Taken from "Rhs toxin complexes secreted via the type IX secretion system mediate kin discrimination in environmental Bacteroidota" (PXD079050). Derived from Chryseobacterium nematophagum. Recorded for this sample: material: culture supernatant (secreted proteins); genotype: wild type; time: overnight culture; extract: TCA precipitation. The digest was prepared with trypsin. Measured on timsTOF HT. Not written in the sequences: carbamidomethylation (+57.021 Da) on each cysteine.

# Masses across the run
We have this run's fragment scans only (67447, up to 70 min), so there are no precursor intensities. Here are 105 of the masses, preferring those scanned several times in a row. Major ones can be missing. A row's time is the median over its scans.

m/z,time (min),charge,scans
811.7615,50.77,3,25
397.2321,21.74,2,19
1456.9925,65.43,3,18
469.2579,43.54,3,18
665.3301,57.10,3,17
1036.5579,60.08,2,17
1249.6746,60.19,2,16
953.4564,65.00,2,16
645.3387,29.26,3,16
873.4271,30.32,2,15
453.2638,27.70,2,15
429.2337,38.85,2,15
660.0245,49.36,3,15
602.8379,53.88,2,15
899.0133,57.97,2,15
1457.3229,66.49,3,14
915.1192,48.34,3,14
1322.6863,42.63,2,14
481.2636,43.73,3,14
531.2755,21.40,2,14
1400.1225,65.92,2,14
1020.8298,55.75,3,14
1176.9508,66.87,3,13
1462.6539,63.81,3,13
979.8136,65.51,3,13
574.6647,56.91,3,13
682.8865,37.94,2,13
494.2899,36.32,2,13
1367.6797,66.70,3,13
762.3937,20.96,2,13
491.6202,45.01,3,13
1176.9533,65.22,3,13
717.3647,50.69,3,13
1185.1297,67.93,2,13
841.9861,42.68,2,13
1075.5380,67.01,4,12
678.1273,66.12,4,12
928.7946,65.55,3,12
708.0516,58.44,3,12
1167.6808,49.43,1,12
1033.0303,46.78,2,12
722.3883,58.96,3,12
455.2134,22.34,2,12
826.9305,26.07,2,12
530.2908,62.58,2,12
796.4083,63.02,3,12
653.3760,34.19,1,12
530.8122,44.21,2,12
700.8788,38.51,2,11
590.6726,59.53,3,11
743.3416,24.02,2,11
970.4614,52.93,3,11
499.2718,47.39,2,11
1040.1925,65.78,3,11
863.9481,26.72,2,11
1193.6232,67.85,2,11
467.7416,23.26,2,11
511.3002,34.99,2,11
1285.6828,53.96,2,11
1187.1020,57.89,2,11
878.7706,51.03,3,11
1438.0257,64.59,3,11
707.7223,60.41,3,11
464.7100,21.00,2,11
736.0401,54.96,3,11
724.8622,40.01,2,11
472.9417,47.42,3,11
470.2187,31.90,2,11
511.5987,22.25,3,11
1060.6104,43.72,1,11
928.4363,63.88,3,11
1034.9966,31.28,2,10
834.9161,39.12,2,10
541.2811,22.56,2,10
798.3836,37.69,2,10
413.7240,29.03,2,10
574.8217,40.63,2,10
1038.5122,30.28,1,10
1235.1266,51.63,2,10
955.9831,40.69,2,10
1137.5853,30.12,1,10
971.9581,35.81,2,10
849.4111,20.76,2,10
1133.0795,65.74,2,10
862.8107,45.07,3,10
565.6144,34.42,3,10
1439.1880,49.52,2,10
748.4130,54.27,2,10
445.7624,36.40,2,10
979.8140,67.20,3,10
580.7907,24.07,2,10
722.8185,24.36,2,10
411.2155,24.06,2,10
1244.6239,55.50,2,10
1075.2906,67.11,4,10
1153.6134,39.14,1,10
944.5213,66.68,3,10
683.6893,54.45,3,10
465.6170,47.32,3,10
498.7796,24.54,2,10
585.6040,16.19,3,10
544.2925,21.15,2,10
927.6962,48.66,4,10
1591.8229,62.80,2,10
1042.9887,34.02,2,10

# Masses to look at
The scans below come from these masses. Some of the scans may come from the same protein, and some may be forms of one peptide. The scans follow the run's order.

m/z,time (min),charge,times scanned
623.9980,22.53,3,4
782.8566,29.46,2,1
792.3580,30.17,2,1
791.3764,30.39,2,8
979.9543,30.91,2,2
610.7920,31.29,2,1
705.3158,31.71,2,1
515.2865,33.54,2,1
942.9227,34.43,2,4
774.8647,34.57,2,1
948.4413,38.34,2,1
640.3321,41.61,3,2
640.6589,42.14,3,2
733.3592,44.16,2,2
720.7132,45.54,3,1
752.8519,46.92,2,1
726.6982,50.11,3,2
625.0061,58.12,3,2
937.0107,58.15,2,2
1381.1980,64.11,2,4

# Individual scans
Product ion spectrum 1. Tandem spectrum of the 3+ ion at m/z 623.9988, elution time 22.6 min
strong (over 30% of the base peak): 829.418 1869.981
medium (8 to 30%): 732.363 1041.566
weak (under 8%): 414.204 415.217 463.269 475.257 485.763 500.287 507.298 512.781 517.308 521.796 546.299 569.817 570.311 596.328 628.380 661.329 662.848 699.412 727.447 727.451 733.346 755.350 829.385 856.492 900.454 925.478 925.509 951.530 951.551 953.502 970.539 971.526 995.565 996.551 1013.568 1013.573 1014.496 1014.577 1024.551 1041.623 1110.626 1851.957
Marked peaks: none made
Leading candidate: not identified

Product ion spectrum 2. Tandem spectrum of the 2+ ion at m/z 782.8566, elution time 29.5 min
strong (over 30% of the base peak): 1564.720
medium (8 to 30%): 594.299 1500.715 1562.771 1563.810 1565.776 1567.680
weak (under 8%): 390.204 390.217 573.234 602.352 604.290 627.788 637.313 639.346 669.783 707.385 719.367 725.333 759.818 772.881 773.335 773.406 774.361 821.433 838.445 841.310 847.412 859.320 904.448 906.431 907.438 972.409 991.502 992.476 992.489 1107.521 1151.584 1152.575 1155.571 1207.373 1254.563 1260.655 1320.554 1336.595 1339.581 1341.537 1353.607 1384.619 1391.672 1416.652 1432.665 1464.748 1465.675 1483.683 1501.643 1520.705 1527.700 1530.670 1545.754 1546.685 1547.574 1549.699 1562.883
Marked peaks: [(390.204, "y4+"), (594.299, "y6+"), (707.385, "y7+"), (821.433, "y8+"), (992.489, "y10+"), (573.234, "b5+"), (1336.595, "y13-H2O+"), (841.310, "b8-NH3+"), (774.361, "precursor-NH3++"), (1564.720, "precursor+")]
Leading candidate: (-17.03)-QVTM(+15.99)NGNNLGFTGGR
Probability: 90%
Competing matches: none in contention

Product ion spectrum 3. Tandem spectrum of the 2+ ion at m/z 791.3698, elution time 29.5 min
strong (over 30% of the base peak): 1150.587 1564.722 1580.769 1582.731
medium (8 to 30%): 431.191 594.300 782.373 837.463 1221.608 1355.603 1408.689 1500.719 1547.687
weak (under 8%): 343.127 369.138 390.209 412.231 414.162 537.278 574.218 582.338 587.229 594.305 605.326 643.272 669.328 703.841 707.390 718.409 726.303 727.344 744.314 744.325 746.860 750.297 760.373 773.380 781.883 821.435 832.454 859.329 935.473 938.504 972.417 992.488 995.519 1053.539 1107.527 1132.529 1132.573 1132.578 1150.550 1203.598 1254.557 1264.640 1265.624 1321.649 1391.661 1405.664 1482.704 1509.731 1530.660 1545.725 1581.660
Relative to scan 2, this peptide measures about 17.03 Da heavier. Shared peaks include scan 2's y4+, y6+, y7+, y8+ and y10+.
Marked peaks: [(390.209, "y4+"), (537.278, "y5+"), (594.300, "y6+"), (707.390, "y7+"), (821.435, "y8+"), (935.473, "y9+"), (992.488, "y10+"), (727.344, "y14++"), (782.373, "precursor-H2O++")]
Leading candidate: QVTM(+15.99)NGNNLGFTGGR
Probability: 90%
Competing matches: none in contention

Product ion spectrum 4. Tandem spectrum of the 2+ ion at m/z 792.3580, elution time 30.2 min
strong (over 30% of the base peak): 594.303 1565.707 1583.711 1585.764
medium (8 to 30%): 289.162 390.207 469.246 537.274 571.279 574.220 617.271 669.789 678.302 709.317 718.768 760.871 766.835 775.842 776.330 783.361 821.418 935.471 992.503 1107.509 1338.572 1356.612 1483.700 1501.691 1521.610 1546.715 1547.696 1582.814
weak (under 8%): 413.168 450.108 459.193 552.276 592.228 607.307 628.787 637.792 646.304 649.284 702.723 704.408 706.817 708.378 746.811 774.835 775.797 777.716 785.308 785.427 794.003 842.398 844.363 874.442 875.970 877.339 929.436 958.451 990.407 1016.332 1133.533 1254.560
Against scan 3, this peptide measures about 1.98 Da heavier. The peaks in common include that scan's y4+, y5+, y6+, y8+, y9+ and y10+.
Marked peaks: [(289.162, "y3+"), (390.207, "y4+"), (537.274, "y5+"), (594.303, "y6+"), (821.418, "y8+"), (935.471, "y9+"), (992.503, "y10+"), (1107.509, "y11+"), (1254.560, "y12+"), (678.302, "y13++"), (592.228, "b5+"), (877.339, "b8+"), (990.407, "b9+"), (1338.572, "y13-NH3+"), (646.304, "y13-CH4SO++"), (669.789, "y13-NH3++"), (459.193, "b4-H2O+"), (574.220, "b5-H2O+"), (783.361, "precursor-H2O++"), (1583.711, "precursor+")]
Leading candidate: Q(+0.98)VTM(+15.99)N(+0.98)GNNLGFTGGR
Probability: 98%
Competing matches: none in contention

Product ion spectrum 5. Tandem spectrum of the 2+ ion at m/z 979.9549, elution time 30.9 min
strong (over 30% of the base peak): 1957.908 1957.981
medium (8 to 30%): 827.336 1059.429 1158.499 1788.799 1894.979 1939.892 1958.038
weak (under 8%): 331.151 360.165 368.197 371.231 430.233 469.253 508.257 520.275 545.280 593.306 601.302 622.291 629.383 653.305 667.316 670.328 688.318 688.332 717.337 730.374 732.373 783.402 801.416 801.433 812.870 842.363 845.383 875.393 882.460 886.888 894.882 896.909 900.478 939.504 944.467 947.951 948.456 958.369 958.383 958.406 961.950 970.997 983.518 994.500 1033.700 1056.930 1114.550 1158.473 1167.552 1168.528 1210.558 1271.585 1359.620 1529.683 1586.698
Marked peaks: [(520.275, "y6+"), (667.316, "y7+"), (827.336, "y8+"), (958.383, "y9+"), (1059.429, "y10+"), (1158.499, "y11+"), (1271.585, "y12+"), (1529.683, "y16+"), (1586.698, "y17+"), (1788.799, "y19+"), (430.233, "b5+"), (601.302, "b8+"), (688.332, "b9+"), (801.416, "b10+"), (900.478, "b11+"), (670.328, "b9-H2O+"), (783.402, "b10-H2O+"), (882.460, "b11-H2O+"), (983.518, "b12-H2O+"), (1114.550, "b13-H2O+")]
Leading candidate: AVTTGGGGSIVTMCM(+15.99)GSGATK
Probability: 99%
Competing matches: none in contention

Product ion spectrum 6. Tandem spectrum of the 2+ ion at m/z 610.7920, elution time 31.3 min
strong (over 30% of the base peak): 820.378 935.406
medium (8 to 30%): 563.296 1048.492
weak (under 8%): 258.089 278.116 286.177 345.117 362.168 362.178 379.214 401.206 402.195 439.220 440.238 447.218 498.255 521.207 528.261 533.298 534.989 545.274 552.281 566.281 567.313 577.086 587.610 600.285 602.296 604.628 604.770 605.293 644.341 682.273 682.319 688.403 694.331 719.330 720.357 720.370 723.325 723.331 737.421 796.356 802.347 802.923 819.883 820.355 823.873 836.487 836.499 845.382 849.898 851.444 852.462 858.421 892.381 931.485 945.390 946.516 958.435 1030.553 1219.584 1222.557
Marked peaks: [(379.214, "y3+"), (563.296, "y5+"), (723.325, "y6+"), (362.168, "y6++"), (820.378, "y7+"), (935.406, "y8+"), (1048.492, "y9+"), (286.177, "b3+"), (401.206, "b4+"), (498.255, "b5+"), (362.178, "y3-NH3+")]
Leading candidate: TAIDPCPSGFR
Probability: 99%
Competing matches: none in contention

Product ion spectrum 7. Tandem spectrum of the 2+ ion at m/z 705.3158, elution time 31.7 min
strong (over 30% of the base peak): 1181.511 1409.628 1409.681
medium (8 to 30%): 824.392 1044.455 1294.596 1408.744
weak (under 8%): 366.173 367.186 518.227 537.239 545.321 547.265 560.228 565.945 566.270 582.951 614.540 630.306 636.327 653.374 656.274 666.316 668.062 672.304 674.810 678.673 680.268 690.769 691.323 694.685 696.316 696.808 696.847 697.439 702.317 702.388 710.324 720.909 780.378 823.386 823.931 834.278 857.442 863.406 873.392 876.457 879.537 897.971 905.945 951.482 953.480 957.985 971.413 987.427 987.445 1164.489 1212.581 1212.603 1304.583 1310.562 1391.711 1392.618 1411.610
Marked peaks: [(547.265, "y4+"), (710.324, "y5+"), (873.392, "y6+"), (987.427, "y7+"), (1044.455, "y8+"), (1181.511, "y9+"), (1294.596, "y10+"), (366.173, "b3+"), (537.239, "b5+"), (1164.489, "y9-NH3+"), (696.316, "precursor-H2O++"), (696.808, "precursor-NH3++"), (1409.628, "precursor+")]
Leading candidate: DIHGNYYQ(+0.98)WGR
Probability: 90%
Competing matches: none in contention

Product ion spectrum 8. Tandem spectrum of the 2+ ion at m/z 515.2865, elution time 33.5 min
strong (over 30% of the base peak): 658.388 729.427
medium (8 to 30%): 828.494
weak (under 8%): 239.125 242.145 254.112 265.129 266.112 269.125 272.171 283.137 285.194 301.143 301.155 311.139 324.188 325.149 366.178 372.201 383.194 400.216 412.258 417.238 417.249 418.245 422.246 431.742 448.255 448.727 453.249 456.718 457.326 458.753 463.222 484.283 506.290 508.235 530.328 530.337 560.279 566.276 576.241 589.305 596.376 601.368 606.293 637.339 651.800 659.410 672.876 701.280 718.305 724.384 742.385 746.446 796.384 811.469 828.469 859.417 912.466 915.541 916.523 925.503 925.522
Marked peaks: [(417.249, "y3+"), (530.328, "y4+"), (601.368, "y5+"), (658.388, "y6+"), (729.427, "y7+"), (828.494, "y8+"), (915.541, "y9+"), (301.155, "b3+"), (400.216, "y3-NH3+"), (811.469, "y8-NH3+"), (283.137, "b3-H2O+"), (506.290, "precursor-H2O++")]
Leading candidate: NSVAGALLER
Probability: 99%
Competing matches: none in contention

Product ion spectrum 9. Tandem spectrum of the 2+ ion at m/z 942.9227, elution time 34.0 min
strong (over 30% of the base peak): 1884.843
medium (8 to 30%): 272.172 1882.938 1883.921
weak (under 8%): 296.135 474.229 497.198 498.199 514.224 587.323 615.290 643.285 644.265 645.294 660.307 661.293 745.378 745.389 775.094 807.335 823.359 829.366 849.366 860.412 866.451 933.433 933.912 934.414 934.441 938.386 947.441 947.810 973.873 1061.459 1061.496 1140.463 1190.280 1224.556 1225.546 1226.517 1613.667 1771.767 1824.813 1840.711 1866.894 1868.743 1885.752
Marked peaks: [(272.172, "y2+"), (474.229, "y4+"), (587.323, "y5+"), (745.389, "y7+"), (860.412, "y8+"), (947.441, "y9+"), (1061.496, "y10+"), (1224.556, "y11+"), (829.366, "y15++"), (1771.767, "y17+"), (514.224, "b6+"), (661.293, "b7+"), (938.386, "b9+"), (1140.463, "b11+"), (1613.667, "b16+"), (849.366, "y16-NH3++"), (497.198, "b6-NH3+"), (643.285, "b7-H2O+"), (644.265, "b7-NH3+"), (807.335, "b8-NH3+"), (933.912, "precursor-H2O++"), (934.414, "precursor-NH3++"), (1884.843, "precursor+")]
Leading candidate: LGGGN(+0.98)NFYNSN(+0.98)GTLSDPR
Probability: 65%
Competing matches: LGGGNN(+0.98)FYNSN(+0.98)GTLSDPR (prob. 30%)

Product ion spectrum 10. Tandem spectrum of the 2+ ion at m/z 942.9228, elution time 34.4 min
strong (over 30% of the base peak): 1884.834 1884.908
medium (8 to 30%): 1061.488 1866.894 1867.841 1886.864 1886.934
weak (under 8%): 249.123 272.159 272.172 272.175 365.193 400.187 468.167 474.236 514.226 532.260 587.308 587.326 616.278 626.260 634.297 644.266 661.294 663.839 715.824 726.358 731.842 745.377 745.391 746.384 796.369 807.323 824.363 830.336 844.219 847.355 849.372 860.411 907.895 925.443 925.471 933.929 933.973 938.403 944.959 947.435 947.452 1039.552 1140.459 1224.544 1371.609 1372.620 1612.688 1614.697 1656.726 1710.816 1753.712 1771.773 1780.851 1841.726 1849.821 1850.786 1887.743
Marked peaks: [(272.172, "y2+"), (474.236, "y4+"), (587.308, "y5+"), (745.377, "y7+"), (860.411, "y8+"), (947.435, "y9+"), (1061.488, "y10+"), (1224.544, "y11+"), (1371.609, "y12+"), (1771.773, "y17+"), (400.187, "b5+"), (514.226, "b6+"), (661.294, "b7+"), (824.363, "b8+"), (938.403, "b9+"), (1140.459, "b11+"), (849.372, "y16-NH3++"), (1753.712, "y17-H2O+"), (644.266, "b7-NH3+"), (807.323, "b8-NH3+"), (933.929, "precursor-H2O++"), (1884.834, "precursor+"), (1372.620, "y12+ isotope")]
Leading candidate: LGGGN(+0.98)NFYNSN(+0.98)GTLSDPR
Probability: 65%
Competing matches: none in contention

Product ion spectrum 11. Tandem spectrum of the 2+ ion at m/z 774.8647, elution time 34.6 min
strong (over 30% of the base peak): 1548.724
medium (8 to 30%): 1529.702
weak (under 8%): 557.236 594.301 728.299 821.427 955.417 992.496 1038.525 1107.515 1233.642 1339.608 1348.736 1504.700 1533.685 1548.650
Compared with scan 2, the neutral mass is about 15.98 Da lighter. Shared peaks include that scan's y6+, y8+ and y10+. Moved by the same mass: that scan's b5+ to 557.236.
Marked peaks: [(594.301, "y6+"), (821.427, "y8+"), (992.496, "y10+"), (557.236, "b5+"), (728.299, "b7+"), (955.417, "b9+"), (1548.724, "precursor+")]
Leading candidate: (-17.03)-QVTMNGNNLGFTGGR
Probability: 60%
Competing matches: none in contention

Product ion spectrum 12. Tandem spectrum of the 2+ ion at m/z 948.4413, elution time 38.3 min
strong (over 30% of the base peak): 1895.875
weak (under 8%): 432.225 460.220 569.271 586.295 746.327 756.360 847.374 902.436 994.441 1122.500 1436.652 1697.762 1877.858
Marked peaks: [(432.225, "y4+"), (586.295, "y6+"), (746.327, "y7+"), (847.374, "y8+"), (994.441, "y9+"), (1122.500, "y10+"), (1436.652, "y14+"), (1697.762, "y16+"), (460.220, "b4+"), (902.436, "b9+"), (569.271, "y6-NH3+"), (1895.875, "precursor+")]
Leading candidate: PTNFGSGLQFTCPGNGNK
Probability: 75%
Competing matches: PTNFGSGIQFTCPGNGNK (prob. 15%)

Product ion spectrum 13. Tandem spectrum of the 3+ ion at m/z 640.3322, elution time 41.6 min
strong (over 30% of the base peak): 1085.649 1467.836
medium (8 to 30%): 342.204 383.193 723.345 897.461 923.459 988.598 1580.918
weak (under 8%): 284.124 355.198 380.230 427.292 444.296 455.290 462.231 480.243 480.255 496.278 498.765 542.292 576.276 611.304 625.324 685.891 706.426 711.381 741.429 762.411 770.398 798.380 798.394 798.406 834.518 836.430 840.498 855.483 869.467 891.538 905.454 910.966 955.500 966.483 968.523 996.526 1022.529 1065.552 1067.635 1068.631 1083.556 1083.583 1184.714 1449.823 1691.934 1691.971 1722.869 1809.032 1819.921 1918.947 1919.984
Marked peaks: [(462.231, "y4+"), (576.276, "y5+"), (723.345, "y6+"), (836.430, "y7+"), (923.459, "y8+"), (1022.529, "y9+"), (1722.869, "y14+"), (1819.921, "y15+"), (711.381, "b6+"), (897.461, "b7+"), (996.526, "b8+"), (498.765, "b8++"), (1083.556, "b9+"), (542.292, "b9++"), (905.454, "y8-H2O+"), (1065.552, "b9-H2O+"), (869.467, "a7+")]
Leading candidate: VPTRQEWVSIFNNSNK
Probability: 99%
Competing matches: none in contention

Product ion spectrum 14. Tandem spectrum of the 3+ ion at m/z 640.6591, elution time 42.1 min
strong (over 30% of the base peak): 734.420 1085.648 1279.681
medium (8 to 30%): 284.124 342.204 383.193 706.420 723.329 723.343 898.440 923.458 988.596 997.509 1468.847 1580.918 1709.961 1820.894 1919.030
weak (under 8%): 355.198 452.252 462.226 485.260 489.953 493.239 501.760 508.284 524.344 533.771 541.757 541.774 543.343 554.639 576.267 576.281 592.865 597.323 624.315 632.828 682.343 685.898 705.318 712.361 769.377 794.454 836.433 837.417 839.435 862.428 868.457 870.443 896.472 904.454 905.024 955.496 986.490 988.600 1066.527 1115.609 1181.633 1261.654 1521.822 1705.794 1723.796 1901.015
Relative to scan 13, this peptide measures about 0.98 Da heavier. Shared peaks include scan 13's y4+, y5+, y6+, y7+ and y8+. Moved by the same mass: that scan's b6+ to 712.361, b7+ to 898.440, b8+ to 997.509, y15+ to 1820.894.
Marked peaks: [(462.226, "y4+"), (576.267, "y5+"), (723.343, "y6+"), (836.433, "y7+"), (923.458, "y8+"), (862.428, "y14++"), (1820.894, "y15+"), (712.361, "b6+"), (898.440, "b7+"), (997.509, "b8+"), (1066.527, "b9-H2O+"), (533.771, "b9-H2O++"), (870.443, "a7+")]
Leading candidate: VPTRQ(+0.98)EWVSIFNNSNK
Probability: 95%
Competing matches: none in contention

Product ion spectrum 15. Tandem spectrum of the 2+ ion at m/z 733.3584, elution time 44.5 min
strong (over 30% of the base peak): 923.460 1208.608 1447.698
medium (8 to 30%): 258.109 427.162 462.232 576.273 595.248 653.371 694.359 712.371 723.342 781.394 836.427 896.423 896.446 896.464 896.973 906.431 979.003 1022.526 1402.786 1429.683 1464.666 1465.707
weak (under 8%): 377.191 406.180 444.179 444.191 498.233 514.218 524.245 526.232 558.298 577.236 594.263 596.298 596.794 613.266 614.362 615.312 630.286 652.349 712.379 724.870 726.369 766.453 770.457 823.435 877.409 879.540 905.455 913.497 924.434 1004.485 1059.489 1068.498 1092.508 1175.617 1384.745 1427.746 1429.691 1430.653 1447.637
Compared with scan 13, this peptide measures about 453.27 Da lighter. The peaks in common include that scan's y4+, y5+, y6+, y7+, y8+ and y9+. Moved by the same mass: that scan's b6+ to 258.109 (b2+ here), b7+ to 444.191 (b3+ here), b9+ to 630.286 (b5+ here).
Marked peaks: [(462.232, "y4+"), (576.273, "y5+"), (723.342, "y6+"), (836.427, "y7+"), (923.460, "y8+"), (1022.526, "y9+"), (1208.608, "y10+"), (258.109, "b2+"), (444.191, "b3+"), (630.286, "b5+"), (1004.485, "b8+"), (905.455, "y8-H2O+"), (906.431, "y8-NH3+"), (596.298, "y10-NH3++"), (427.162, "b3-NH3+"), (526.232, "b4-NH3+"), (613.266, "b5-NH3+"), (1465.707, "precursor+")]
Leading candidate: QEWVSIFNNSNK
Probability: 99%
Competing matches: none in contention

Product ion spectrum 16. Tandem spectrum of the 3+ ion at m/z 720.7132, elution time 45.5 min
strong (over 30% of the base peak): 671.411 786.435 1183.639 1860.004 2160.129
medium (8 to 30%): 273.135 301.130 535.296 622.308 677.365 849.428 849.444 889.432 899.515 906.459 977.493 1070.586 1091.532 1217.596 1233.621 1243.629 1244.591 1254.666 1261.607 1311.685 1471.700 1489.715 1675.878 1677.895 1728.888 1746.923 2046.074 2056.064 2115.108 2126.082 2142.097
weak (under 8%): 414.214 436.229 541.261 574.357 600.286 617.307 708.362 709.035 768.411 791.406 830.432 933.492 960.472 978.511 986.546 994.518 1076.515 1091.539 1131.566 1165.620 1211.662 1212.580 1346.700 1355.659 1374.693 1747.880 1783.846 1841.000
Marked peaks: [(574.357, "y5+"), (671.411, "y6+"), (786.435, "y7+"), (899.515, "y8+"), (986.546, "y9+"), (535.296, "y10++"), (1183.639, "y11+"), (1254.666, "y12+"), (1311.685, "y13+"), (1675.878, "y16+"), (1746.923, "y17+"), (1860.004, "y18+"), (2046.074, "y19+"), (301.130, "b2+"), (414.214, "b3+"), (622.308, "b5+"), (849.444, "b7+"), (906.459, "b8+"), (977.493, "b9+"), (1091.539, "b10+"), (1261.607, "b12+"), (1374.693, "b13+"), (1489.715, "b14+"), (1165.620, "y11-H2O+"), (1728.888, "y17-H2O+"), (889.432, "b8-NH3+"), (960.472, "b9-NH3+"), (1244.591, "b12-NH3+"), (1471.700, "b14-H2O+"), (1783.846, "b17-H2O+"), (273.135, "a2+"), (1346.700, "a13+"), (2160.129, "precursor+"), (436.229, "internal LAHN")]
Leading candidate: NWLAHNLGANT(-18.01)SLDPNTLVK
Probability: 85%
Competing matches: none in contention

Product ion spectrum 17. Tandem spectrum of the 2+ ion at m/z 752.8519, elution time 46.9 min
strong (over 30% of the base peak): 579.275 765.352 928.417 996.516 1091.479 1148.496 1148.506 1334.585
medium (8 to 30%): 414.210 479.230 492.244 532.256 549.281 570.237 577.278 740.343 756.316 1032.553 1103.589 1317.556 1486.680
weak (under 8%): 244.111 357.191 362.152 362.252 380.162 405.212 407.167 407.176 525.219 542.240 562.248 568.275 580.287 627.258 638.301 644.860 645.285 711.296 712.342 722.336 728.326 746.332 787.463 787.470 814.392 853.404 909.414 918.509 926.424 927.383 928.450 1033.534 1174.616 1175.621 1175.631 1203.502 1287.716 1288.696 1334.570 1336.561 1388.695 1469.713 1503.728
Marked peaks: [(405.212, "y3+"), (492.244, "y4+"), (579.275, "y5+"), (765.352, "y6+"), (928.417, "y7+"), (1091.479, "y8+"), (1148.496, "y9+"), (1334.585, "y10+"), (357.191, "b3+"), (414.210, "b4+"), (577.278, "b5+"), (740.343, "b6+"), (926.424, "b7+"), (562.248, "y5-NH3+"), (1317.556, "y10-NH3+"), (722.336, "b6-H2O+"), (549.281, "a5+"), (712.342, "a6+"), (244.111, "internal WG"), (570.237, "internal WGYY")]
Leading candidate: GIWGYYWSSTER
Probability: 99%
Competing matches: none in contention
Apparently also in the isolation window: SQIAANMNVNVTLK [z=2] - y7+ 787.470, y8+ 918.509, y9+ 1032.553, y10+ 1103.589, y12+ 1287.716

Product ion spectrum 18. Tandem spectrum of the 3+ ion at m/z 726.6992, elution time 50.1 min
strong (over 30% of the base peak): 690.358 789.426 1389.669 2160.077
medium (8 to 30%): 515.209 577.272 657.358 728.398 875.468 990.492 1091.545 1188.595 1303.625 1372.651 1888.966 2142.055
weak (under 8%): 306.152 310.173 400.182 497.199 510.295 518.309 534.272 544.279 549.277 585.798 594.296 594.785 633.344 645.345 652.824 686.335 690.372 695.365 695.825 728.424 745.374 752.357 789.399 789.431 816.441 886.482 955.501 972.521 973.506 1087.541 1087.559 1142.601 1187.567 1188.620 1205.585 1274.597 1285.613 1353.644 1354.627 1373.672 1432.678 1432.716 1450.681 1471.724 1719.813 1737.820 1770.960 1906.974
Marked peaks: none made
Leading candidate: unknown

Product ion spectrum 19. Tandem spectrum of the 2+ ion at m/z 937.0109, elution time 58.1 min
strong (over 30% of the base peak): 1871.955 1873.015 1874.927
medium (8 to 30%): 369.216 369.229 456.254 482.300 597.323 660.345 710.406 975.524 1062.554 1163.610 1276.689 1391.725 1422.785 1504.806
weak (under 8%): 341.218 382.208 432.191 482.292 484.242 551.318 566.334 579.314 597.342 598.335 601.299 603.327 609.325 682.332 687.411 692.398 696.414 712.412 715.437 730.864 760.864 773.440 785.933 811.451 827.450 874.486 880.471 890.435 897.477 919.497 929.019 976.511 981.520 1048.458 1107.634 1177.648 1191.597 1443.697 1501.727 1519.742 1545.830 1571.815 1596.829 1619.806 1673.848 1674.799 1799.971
Marked peaks: [(369.229, "y3+"), (456.254, "y4+"), (603.327, "y5+"), (660.345, "y6+"), (773.440, "y7+"), (874.486, "y8+"), (975.524, "y9+"), (1062.554, "y10+"), (1163.610, "y11+"), (1276.689, "y12+"), (1391.725, "y13+"), (369.216, "b4+"), (482.300, "b5+"), (597.323, "b6+"), (710.406, "b7+"), (811.451, "b8+"), (1504.806, "b15+"), (579.314, "b6-H2O+"), (692.398, "b7-H2O+"), (880.471, "b9-H2O+"), (981.520, "b10-H2O+"), (341.218, "a4+"), (1873.015, "precursor+")]
Leading candidate: PSAILDLTSTTLGFSPPR
Probability: 99%
Competing matches: none in contention

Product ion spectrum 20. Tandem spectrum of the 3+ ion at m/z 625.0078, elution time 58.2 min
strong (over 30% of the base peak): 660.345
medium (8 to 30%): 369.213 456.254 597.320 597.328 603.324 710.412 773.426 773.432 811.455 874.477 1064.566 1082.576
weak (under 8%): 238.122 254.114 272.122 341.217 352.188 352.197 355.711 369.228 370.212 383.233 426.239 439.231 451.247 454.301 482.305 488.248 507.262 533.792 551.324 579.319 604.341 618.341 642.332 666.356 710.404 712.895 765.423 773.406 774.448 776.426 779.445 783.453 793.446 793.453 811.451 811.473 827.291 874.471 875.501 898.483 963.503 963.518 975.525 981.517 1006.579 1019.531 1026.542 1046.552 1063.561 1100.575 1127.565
Same neutral mass as scan 19, in a different charge state and at about the same time. The peaks in common include scan 19's b8+, y3+, y4+, y5+, y6+, y7+, y8+ and y9+.
Marked peaks: [(369.228, "y3+"), (456.254, "y4+"), (603.324, "y5+"), (660.345, "y6+"), (773.432, "y7+"), (874.477, "y8+"), (975.525, "y9+"), (369.213, "b4+"), (482.305, "b5+"), (597.328, "b6+"), (710.412, "b7+"), (811.455, "b8+"), (898.483, "b9+"), (1100.575, "b11+"), (352.197, "y3-NH3+"), (439.231, "y4-NH3+"), (642.332, "y6-H2O+"), (238.122, "b3-H2O+"), (579.319, "b6-H2O+"), (793.446, "b8-H2O+"), (981.517, "b10-H2O+"), (1082.576, "b11-H2O+"), (341.217, "a4+"), (454.301, "a5+")]
Leading candidate: PSAILDLTSTTLGFSPPR
Probability: 99%
Competing matches: none in contention

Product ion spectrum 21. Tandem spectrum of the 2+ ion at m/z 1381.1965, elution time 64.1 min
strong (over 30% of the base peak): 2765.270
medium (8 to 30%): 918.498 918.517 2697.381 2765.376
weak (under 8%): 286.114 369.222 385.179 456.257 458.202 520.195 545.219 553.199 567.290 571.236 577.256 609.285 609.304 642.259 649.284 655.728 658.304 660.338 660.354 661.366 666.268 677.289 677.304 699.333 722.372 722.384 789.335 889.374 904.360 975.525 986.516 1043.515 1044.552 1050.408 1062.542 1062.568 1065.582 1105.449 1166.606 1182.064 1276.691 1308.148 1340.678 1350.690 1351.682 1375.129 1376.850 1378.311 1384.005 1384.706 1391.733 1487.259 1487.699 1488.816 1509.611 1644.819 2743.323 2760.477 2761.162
Relative to scan 19, this peptide measures about 888.37 Da heavier. The peaks in common include scan 19's y3+, y4+, y6+, y9+, y10+, y12+ and y13+.
Marked peaks: [(369.222, "y3+"), (456.257, "y4+"), (660.354, "y6+"), (975.525, "y9+"), (1062.568, "y10+"), (1276.691, "y12+"), (1391.733, "y13+"), (677.289, "b7+"), (889.374, "b9+"), (1044.552, "y10-H2O+"), (458.202, "b5-H2O+")]
Leading candidate: IGM(+15.99)GTNSPDPSAILDLTSTTLGFSPPR
Probability: 90%
Competing matches: none in contention

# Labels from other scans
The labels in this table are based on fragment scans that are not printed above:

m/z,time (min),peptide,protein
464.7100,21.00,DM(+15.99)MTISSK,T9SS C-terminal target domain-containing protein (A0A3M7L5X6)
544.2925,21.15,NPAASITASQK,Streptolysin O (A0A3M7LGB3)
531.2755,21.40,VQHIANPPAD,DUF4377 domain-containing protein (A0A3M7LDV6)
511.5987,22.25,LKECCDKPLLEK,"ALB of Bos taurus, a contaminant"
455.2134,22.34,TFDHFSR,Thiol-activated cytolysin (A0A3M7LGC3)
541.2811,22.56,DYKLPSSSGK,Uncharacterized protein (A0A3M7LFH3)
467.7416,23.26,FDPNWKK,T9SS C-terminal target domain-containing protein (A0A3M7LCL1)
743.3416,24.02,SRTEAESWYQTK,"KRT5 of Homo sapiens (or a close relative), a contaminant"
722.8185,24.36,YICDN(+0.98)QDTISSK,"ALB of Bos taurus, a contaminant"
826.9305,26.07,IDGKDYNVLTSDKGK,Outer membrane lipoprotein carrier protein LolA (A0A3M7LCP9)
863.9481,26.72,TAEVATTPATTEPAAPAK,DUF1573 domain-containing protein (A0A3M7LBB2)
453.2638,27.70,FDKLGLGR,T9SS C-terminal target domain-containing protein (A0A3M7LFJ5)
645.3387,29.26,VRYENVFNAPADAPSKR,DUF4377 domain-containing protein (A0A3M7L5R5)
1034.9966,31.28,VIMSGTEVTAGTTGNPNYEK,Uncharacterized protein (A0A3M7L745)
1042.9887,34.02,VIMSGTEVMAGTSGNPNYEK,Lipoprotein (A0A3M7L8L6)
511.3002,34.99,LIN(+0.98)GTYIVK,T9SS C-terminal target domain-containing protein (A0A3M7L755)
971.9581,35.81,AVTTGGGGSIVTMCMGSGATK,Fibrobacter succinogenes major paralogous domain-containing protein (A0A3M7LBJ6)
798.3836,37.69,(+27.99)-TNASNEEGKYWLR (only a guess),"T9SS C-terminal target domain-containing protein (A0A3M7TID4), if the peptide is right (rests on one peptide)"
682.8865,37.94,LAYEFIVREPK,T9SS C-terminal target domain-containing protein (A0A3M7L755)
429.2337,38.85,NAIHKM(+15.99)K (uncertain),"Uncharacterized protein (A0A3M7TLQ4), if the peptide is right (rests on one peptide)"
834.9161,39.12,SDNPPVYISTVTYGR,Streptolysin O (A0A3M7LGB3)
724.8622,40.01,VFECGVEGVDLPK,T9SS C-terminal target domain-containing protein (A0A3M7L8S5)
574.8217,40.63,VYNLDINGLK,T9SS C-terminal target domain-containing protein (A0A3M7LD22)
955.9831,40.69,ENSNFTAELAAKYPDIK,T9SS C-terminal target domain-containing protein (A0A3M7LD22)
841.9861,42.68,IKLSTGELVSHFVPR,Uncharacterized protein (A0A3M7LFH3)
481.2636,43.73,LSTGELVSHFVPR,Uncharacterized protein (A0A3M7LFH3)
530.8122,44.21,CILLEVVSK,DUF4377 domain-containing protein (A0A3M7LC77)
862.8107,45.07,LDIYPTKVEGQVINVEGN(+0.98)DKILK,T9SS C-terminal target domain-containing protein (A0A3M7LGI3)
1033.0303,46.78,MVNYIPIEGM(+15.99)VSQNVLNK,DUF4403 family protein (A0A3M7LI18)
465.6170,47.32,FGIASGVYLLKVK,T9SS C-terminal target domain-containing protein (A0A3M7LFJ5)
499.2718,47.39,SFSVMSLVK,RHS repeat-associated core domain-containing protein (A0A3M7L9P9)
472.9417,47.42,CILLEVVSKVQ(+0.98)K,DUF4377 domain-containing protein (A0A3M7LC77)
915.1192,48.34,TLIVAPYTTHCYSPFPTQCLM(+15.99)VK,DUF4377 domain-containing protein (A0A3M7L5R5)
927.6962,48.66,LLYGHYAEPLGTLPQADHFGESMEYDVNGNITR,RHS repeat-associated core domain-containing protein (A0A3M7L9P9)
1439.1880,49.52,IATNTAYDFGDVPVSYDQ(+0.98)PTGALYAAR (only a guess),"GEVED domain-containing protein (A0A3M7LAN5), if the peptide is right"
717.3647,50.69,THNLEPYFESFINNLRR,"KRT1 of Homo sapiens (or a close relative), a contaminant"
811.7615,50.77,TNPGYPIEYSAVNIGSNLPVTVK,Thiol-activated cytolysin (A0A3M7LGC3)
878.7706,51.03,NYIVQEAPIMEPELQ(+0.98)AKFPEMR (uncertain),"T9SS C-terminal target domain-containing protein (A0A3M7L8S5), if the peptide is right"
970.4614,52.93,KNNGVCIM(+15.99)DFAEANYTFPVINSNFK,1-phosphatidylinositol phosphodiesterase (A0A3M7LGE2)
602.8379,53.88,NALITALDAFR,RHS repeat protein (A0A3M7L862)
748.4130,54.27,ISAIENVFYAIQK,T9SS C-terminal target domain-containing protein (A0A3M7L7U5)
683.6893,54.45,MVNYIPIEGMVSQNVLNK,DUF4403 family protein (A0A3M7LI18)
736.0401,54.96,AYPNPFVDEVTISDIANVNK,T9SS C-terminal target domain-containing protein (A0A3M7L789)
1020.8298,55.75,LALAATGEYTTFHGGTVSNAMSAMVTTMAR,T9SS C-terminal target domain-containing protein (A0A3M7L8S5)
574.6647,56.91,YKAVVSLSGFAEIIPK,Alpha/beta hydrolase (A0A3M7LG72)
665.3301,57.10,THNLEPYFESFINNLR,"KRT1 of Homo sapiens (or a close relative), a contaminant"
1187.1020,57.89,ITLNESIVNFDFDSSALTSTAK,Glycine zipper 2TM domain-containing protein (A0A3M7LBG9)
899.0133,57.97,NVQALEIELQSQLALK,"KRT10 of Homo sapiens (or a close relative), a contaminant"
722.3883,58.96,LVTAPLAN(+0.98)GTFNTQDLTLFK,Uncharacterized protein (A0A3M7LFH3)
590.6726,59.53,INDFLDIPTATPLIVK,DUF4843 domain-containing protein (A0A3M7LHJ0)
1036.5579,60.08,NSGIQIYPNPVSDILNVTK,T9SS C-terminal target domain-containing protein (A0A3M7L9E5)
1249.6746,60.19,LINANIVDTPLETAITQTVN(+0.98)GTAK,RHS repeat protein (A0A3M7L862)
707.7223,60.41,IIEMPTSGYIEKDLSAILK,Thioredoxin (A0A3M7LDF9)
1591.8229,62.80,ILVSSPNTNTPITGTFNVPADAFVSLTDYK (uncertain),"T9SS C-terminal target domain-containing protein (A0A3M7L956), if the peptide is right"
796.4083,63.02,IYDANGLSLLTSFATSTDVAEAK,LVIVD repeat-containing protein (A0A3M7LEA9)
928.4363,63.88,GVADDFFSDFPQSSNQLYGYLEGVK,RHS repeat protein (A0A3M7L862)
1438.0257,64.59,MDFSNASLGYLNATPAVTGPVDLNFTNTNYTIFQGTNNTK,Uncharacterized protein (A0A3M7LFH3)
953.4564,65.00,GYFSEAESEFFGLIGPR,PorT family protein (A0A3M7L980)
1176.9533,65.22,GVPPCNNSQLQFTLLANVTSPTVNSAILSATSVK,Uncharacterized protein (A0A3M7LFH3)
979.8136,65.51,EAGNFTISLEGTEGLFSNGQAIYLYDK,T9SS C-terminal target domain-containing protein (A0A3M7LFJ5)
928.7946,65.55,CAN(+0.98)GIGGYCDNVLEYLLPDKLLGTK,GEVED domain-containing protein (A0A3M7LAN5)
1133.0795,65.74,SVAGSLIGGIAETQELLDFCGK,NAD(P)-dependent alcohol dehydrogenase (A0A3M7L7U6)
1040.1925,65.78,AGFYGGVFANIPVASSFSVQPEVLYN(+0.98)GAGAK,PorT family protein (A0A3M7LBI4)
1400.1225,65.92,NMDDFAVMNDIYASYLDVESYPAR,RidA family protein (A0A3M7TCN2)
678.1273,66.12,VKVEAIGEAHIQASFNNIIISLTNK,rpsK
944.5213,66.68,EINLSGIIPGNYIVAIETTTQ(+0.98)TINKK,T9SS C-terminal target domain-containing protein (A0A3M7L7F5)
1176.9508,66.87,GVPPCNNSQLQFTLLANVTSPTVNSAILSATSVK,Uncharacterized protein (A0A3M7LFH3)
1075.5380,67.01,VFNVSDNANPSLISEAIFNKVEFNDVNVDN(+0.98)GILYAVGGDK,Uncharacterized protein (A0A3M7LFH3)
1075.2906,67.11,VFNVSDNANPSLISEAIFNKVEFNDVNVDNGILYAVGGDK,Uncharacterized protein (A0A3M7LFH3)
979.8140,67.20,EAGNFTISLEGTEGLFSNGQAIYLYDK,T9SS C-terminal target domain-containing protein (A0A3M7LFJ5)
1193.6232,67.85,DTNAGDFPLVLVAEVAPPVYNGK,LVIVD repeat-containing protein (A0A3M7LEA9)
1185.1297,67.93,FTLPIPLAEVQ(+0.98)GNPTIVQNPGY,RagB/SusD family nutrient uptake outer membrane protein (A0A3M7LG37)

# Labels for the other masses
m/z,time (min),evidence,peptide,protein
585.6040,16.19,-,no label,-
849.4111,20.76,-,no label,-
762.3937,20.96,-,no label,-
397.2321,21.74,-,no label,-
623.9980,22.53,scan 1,no label,-
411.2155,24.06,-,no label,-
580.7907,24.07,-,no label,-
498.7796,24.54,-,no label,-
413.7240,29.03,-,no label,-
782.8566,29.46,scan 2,(-17.03)-QVTM(+15.99)NGNNLGFTGGR,a variant or close relative of Fibrobacter succinogenes major paralogous domain-containing protein (A0A3M7LBJ6)
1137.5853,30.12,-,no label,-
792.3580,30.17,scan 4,Q(+0.98)VTM(+15.99)N(+0.98)GNNLGFTGGR,a variant or close relative of Fibrobacter succinogenes major paralogous domain-containing protein (A0A3M7LBJ6)
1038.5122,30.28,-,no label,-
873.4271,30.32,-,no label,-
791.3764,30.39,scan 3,QVTM(+15.99)NGNNLGFTGGR,a variant or close relative of Fibrobacter succinogenes major paralogous domain-containing protein (A0A3M7LBJ6)
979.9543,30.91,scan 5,AVTTGGGGSIVTMCM(+15.99)GSGATK,Fibrobacter succinogenes major paralogous domain-containing protein (A0A3M7LBJ6)
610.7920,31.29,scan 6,TAIDPCPSGFR,Fibrobacter succinogenes major paralogous domain-containing protein (A0A3M7LBJ6)
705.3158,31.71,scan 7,DIHGNYYQ(+0.98)WGR,Fibrobacter succinogenes major paralogous domain-containing protein (A0A3M7LBJ6)
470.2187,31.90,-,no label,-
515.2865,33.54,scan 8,NSVAGALLER,Fibrobacter succinogenes major paralogous domain-containing protein (A0A3M7LBJ6)
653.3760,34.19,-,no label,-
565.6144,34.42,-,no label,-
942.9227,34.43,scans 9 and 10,LGGGN(+0.98)NFYNSN(+0.98)GTLSDPR (uncertain),"a variant or close relative of Fibrobacter succinogenes major paralogous domain-containing protein (A0A3M7LBJ6), if the peptide is right"
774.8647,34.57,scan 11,(-17.03)-QVTMNGNNLGFTGGR (uncertain),"a variant or close relative of Fibrobacter succinogenes major paralogous domain-containing protein (A0A3M7LBJ6), if the peptide is right"
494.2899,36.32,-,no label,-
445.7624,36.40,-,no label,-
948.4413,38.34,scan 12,PTNFGSGLQFTCPGNGNK (I or L uncertain),Fibrobacter succinogenes major paralogous domain-containing protein (A0A3M7LBJ6)
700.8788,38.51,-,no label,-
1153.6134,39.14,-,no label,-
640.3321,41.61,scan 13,VPTRQEWVSIFNNSNK,Fibrobacter succinogenes major paralogous domain-containing protein (A0A3M7LBJ6)
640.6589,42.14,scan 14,VPTRQ(+0.98)EWVSIFNNSNK,Fibrobacter succinogenes major paralogous domain-containing protein (A0A3M7LBJ6)
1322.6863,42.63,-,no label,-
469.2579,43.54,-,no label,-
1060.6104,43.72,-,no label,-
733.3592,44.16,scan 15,QEWVSIFNNSNK,Fibrobacter succinogenes major paralogous domain-containing protein (A0A3M7LBJ6)
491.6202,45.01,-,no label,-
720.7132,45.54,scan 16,NWLAHNLGANT(-18.01)SLDPNTLVK,Fibrobacter succinogenes major paralogous domain-containing protein (A0A3M7LBJ6)
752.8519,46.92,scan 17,GIWGYYWSSTER,Fibrobacter succinogenes major paralogous domain-containing protein (A0A3M7LBJ6)
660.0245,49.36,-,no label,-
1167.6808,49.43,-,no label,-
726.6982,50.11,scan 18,no label,-
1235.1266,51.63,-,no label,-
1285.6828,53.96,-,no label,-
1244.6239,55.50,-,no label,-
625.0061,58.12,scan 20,PSAILDLTSTTLGFSPPR,Fibrobacter succinogenes major paralogous domain-containing protein (A0A3M7LBJ6)
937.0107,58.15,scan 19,PSAILDLTSTTLGFSPPR,Fibrobacter succinogenes major paralogous domain-containing protein (A0A3M7LBJ6)
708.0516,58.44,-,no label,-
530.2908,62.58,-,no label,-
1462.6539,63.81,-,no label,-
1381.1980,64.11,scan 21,IGM(+15.99)GTNSPDPSAILDLTSTTLGFSPPR,Fibrobacter succinogenes major paralogous domain-containing protein (A0A3M7LBJ6)
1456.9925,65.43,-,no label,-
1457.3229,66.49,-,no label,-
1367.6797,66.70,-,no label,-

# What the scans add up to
- Scans 2, 3, 4, 5, 6, 7, 8, 9, 12, 13, 14, 15, 16, 17, 19, 20 and 21: 13 peptides of Fibrobacter succinogenes major paralogous domain-containing protein (D1632_06880, A0A3M7LBJ6) or of its close relatives. Scans 10 and 11 may belong here too.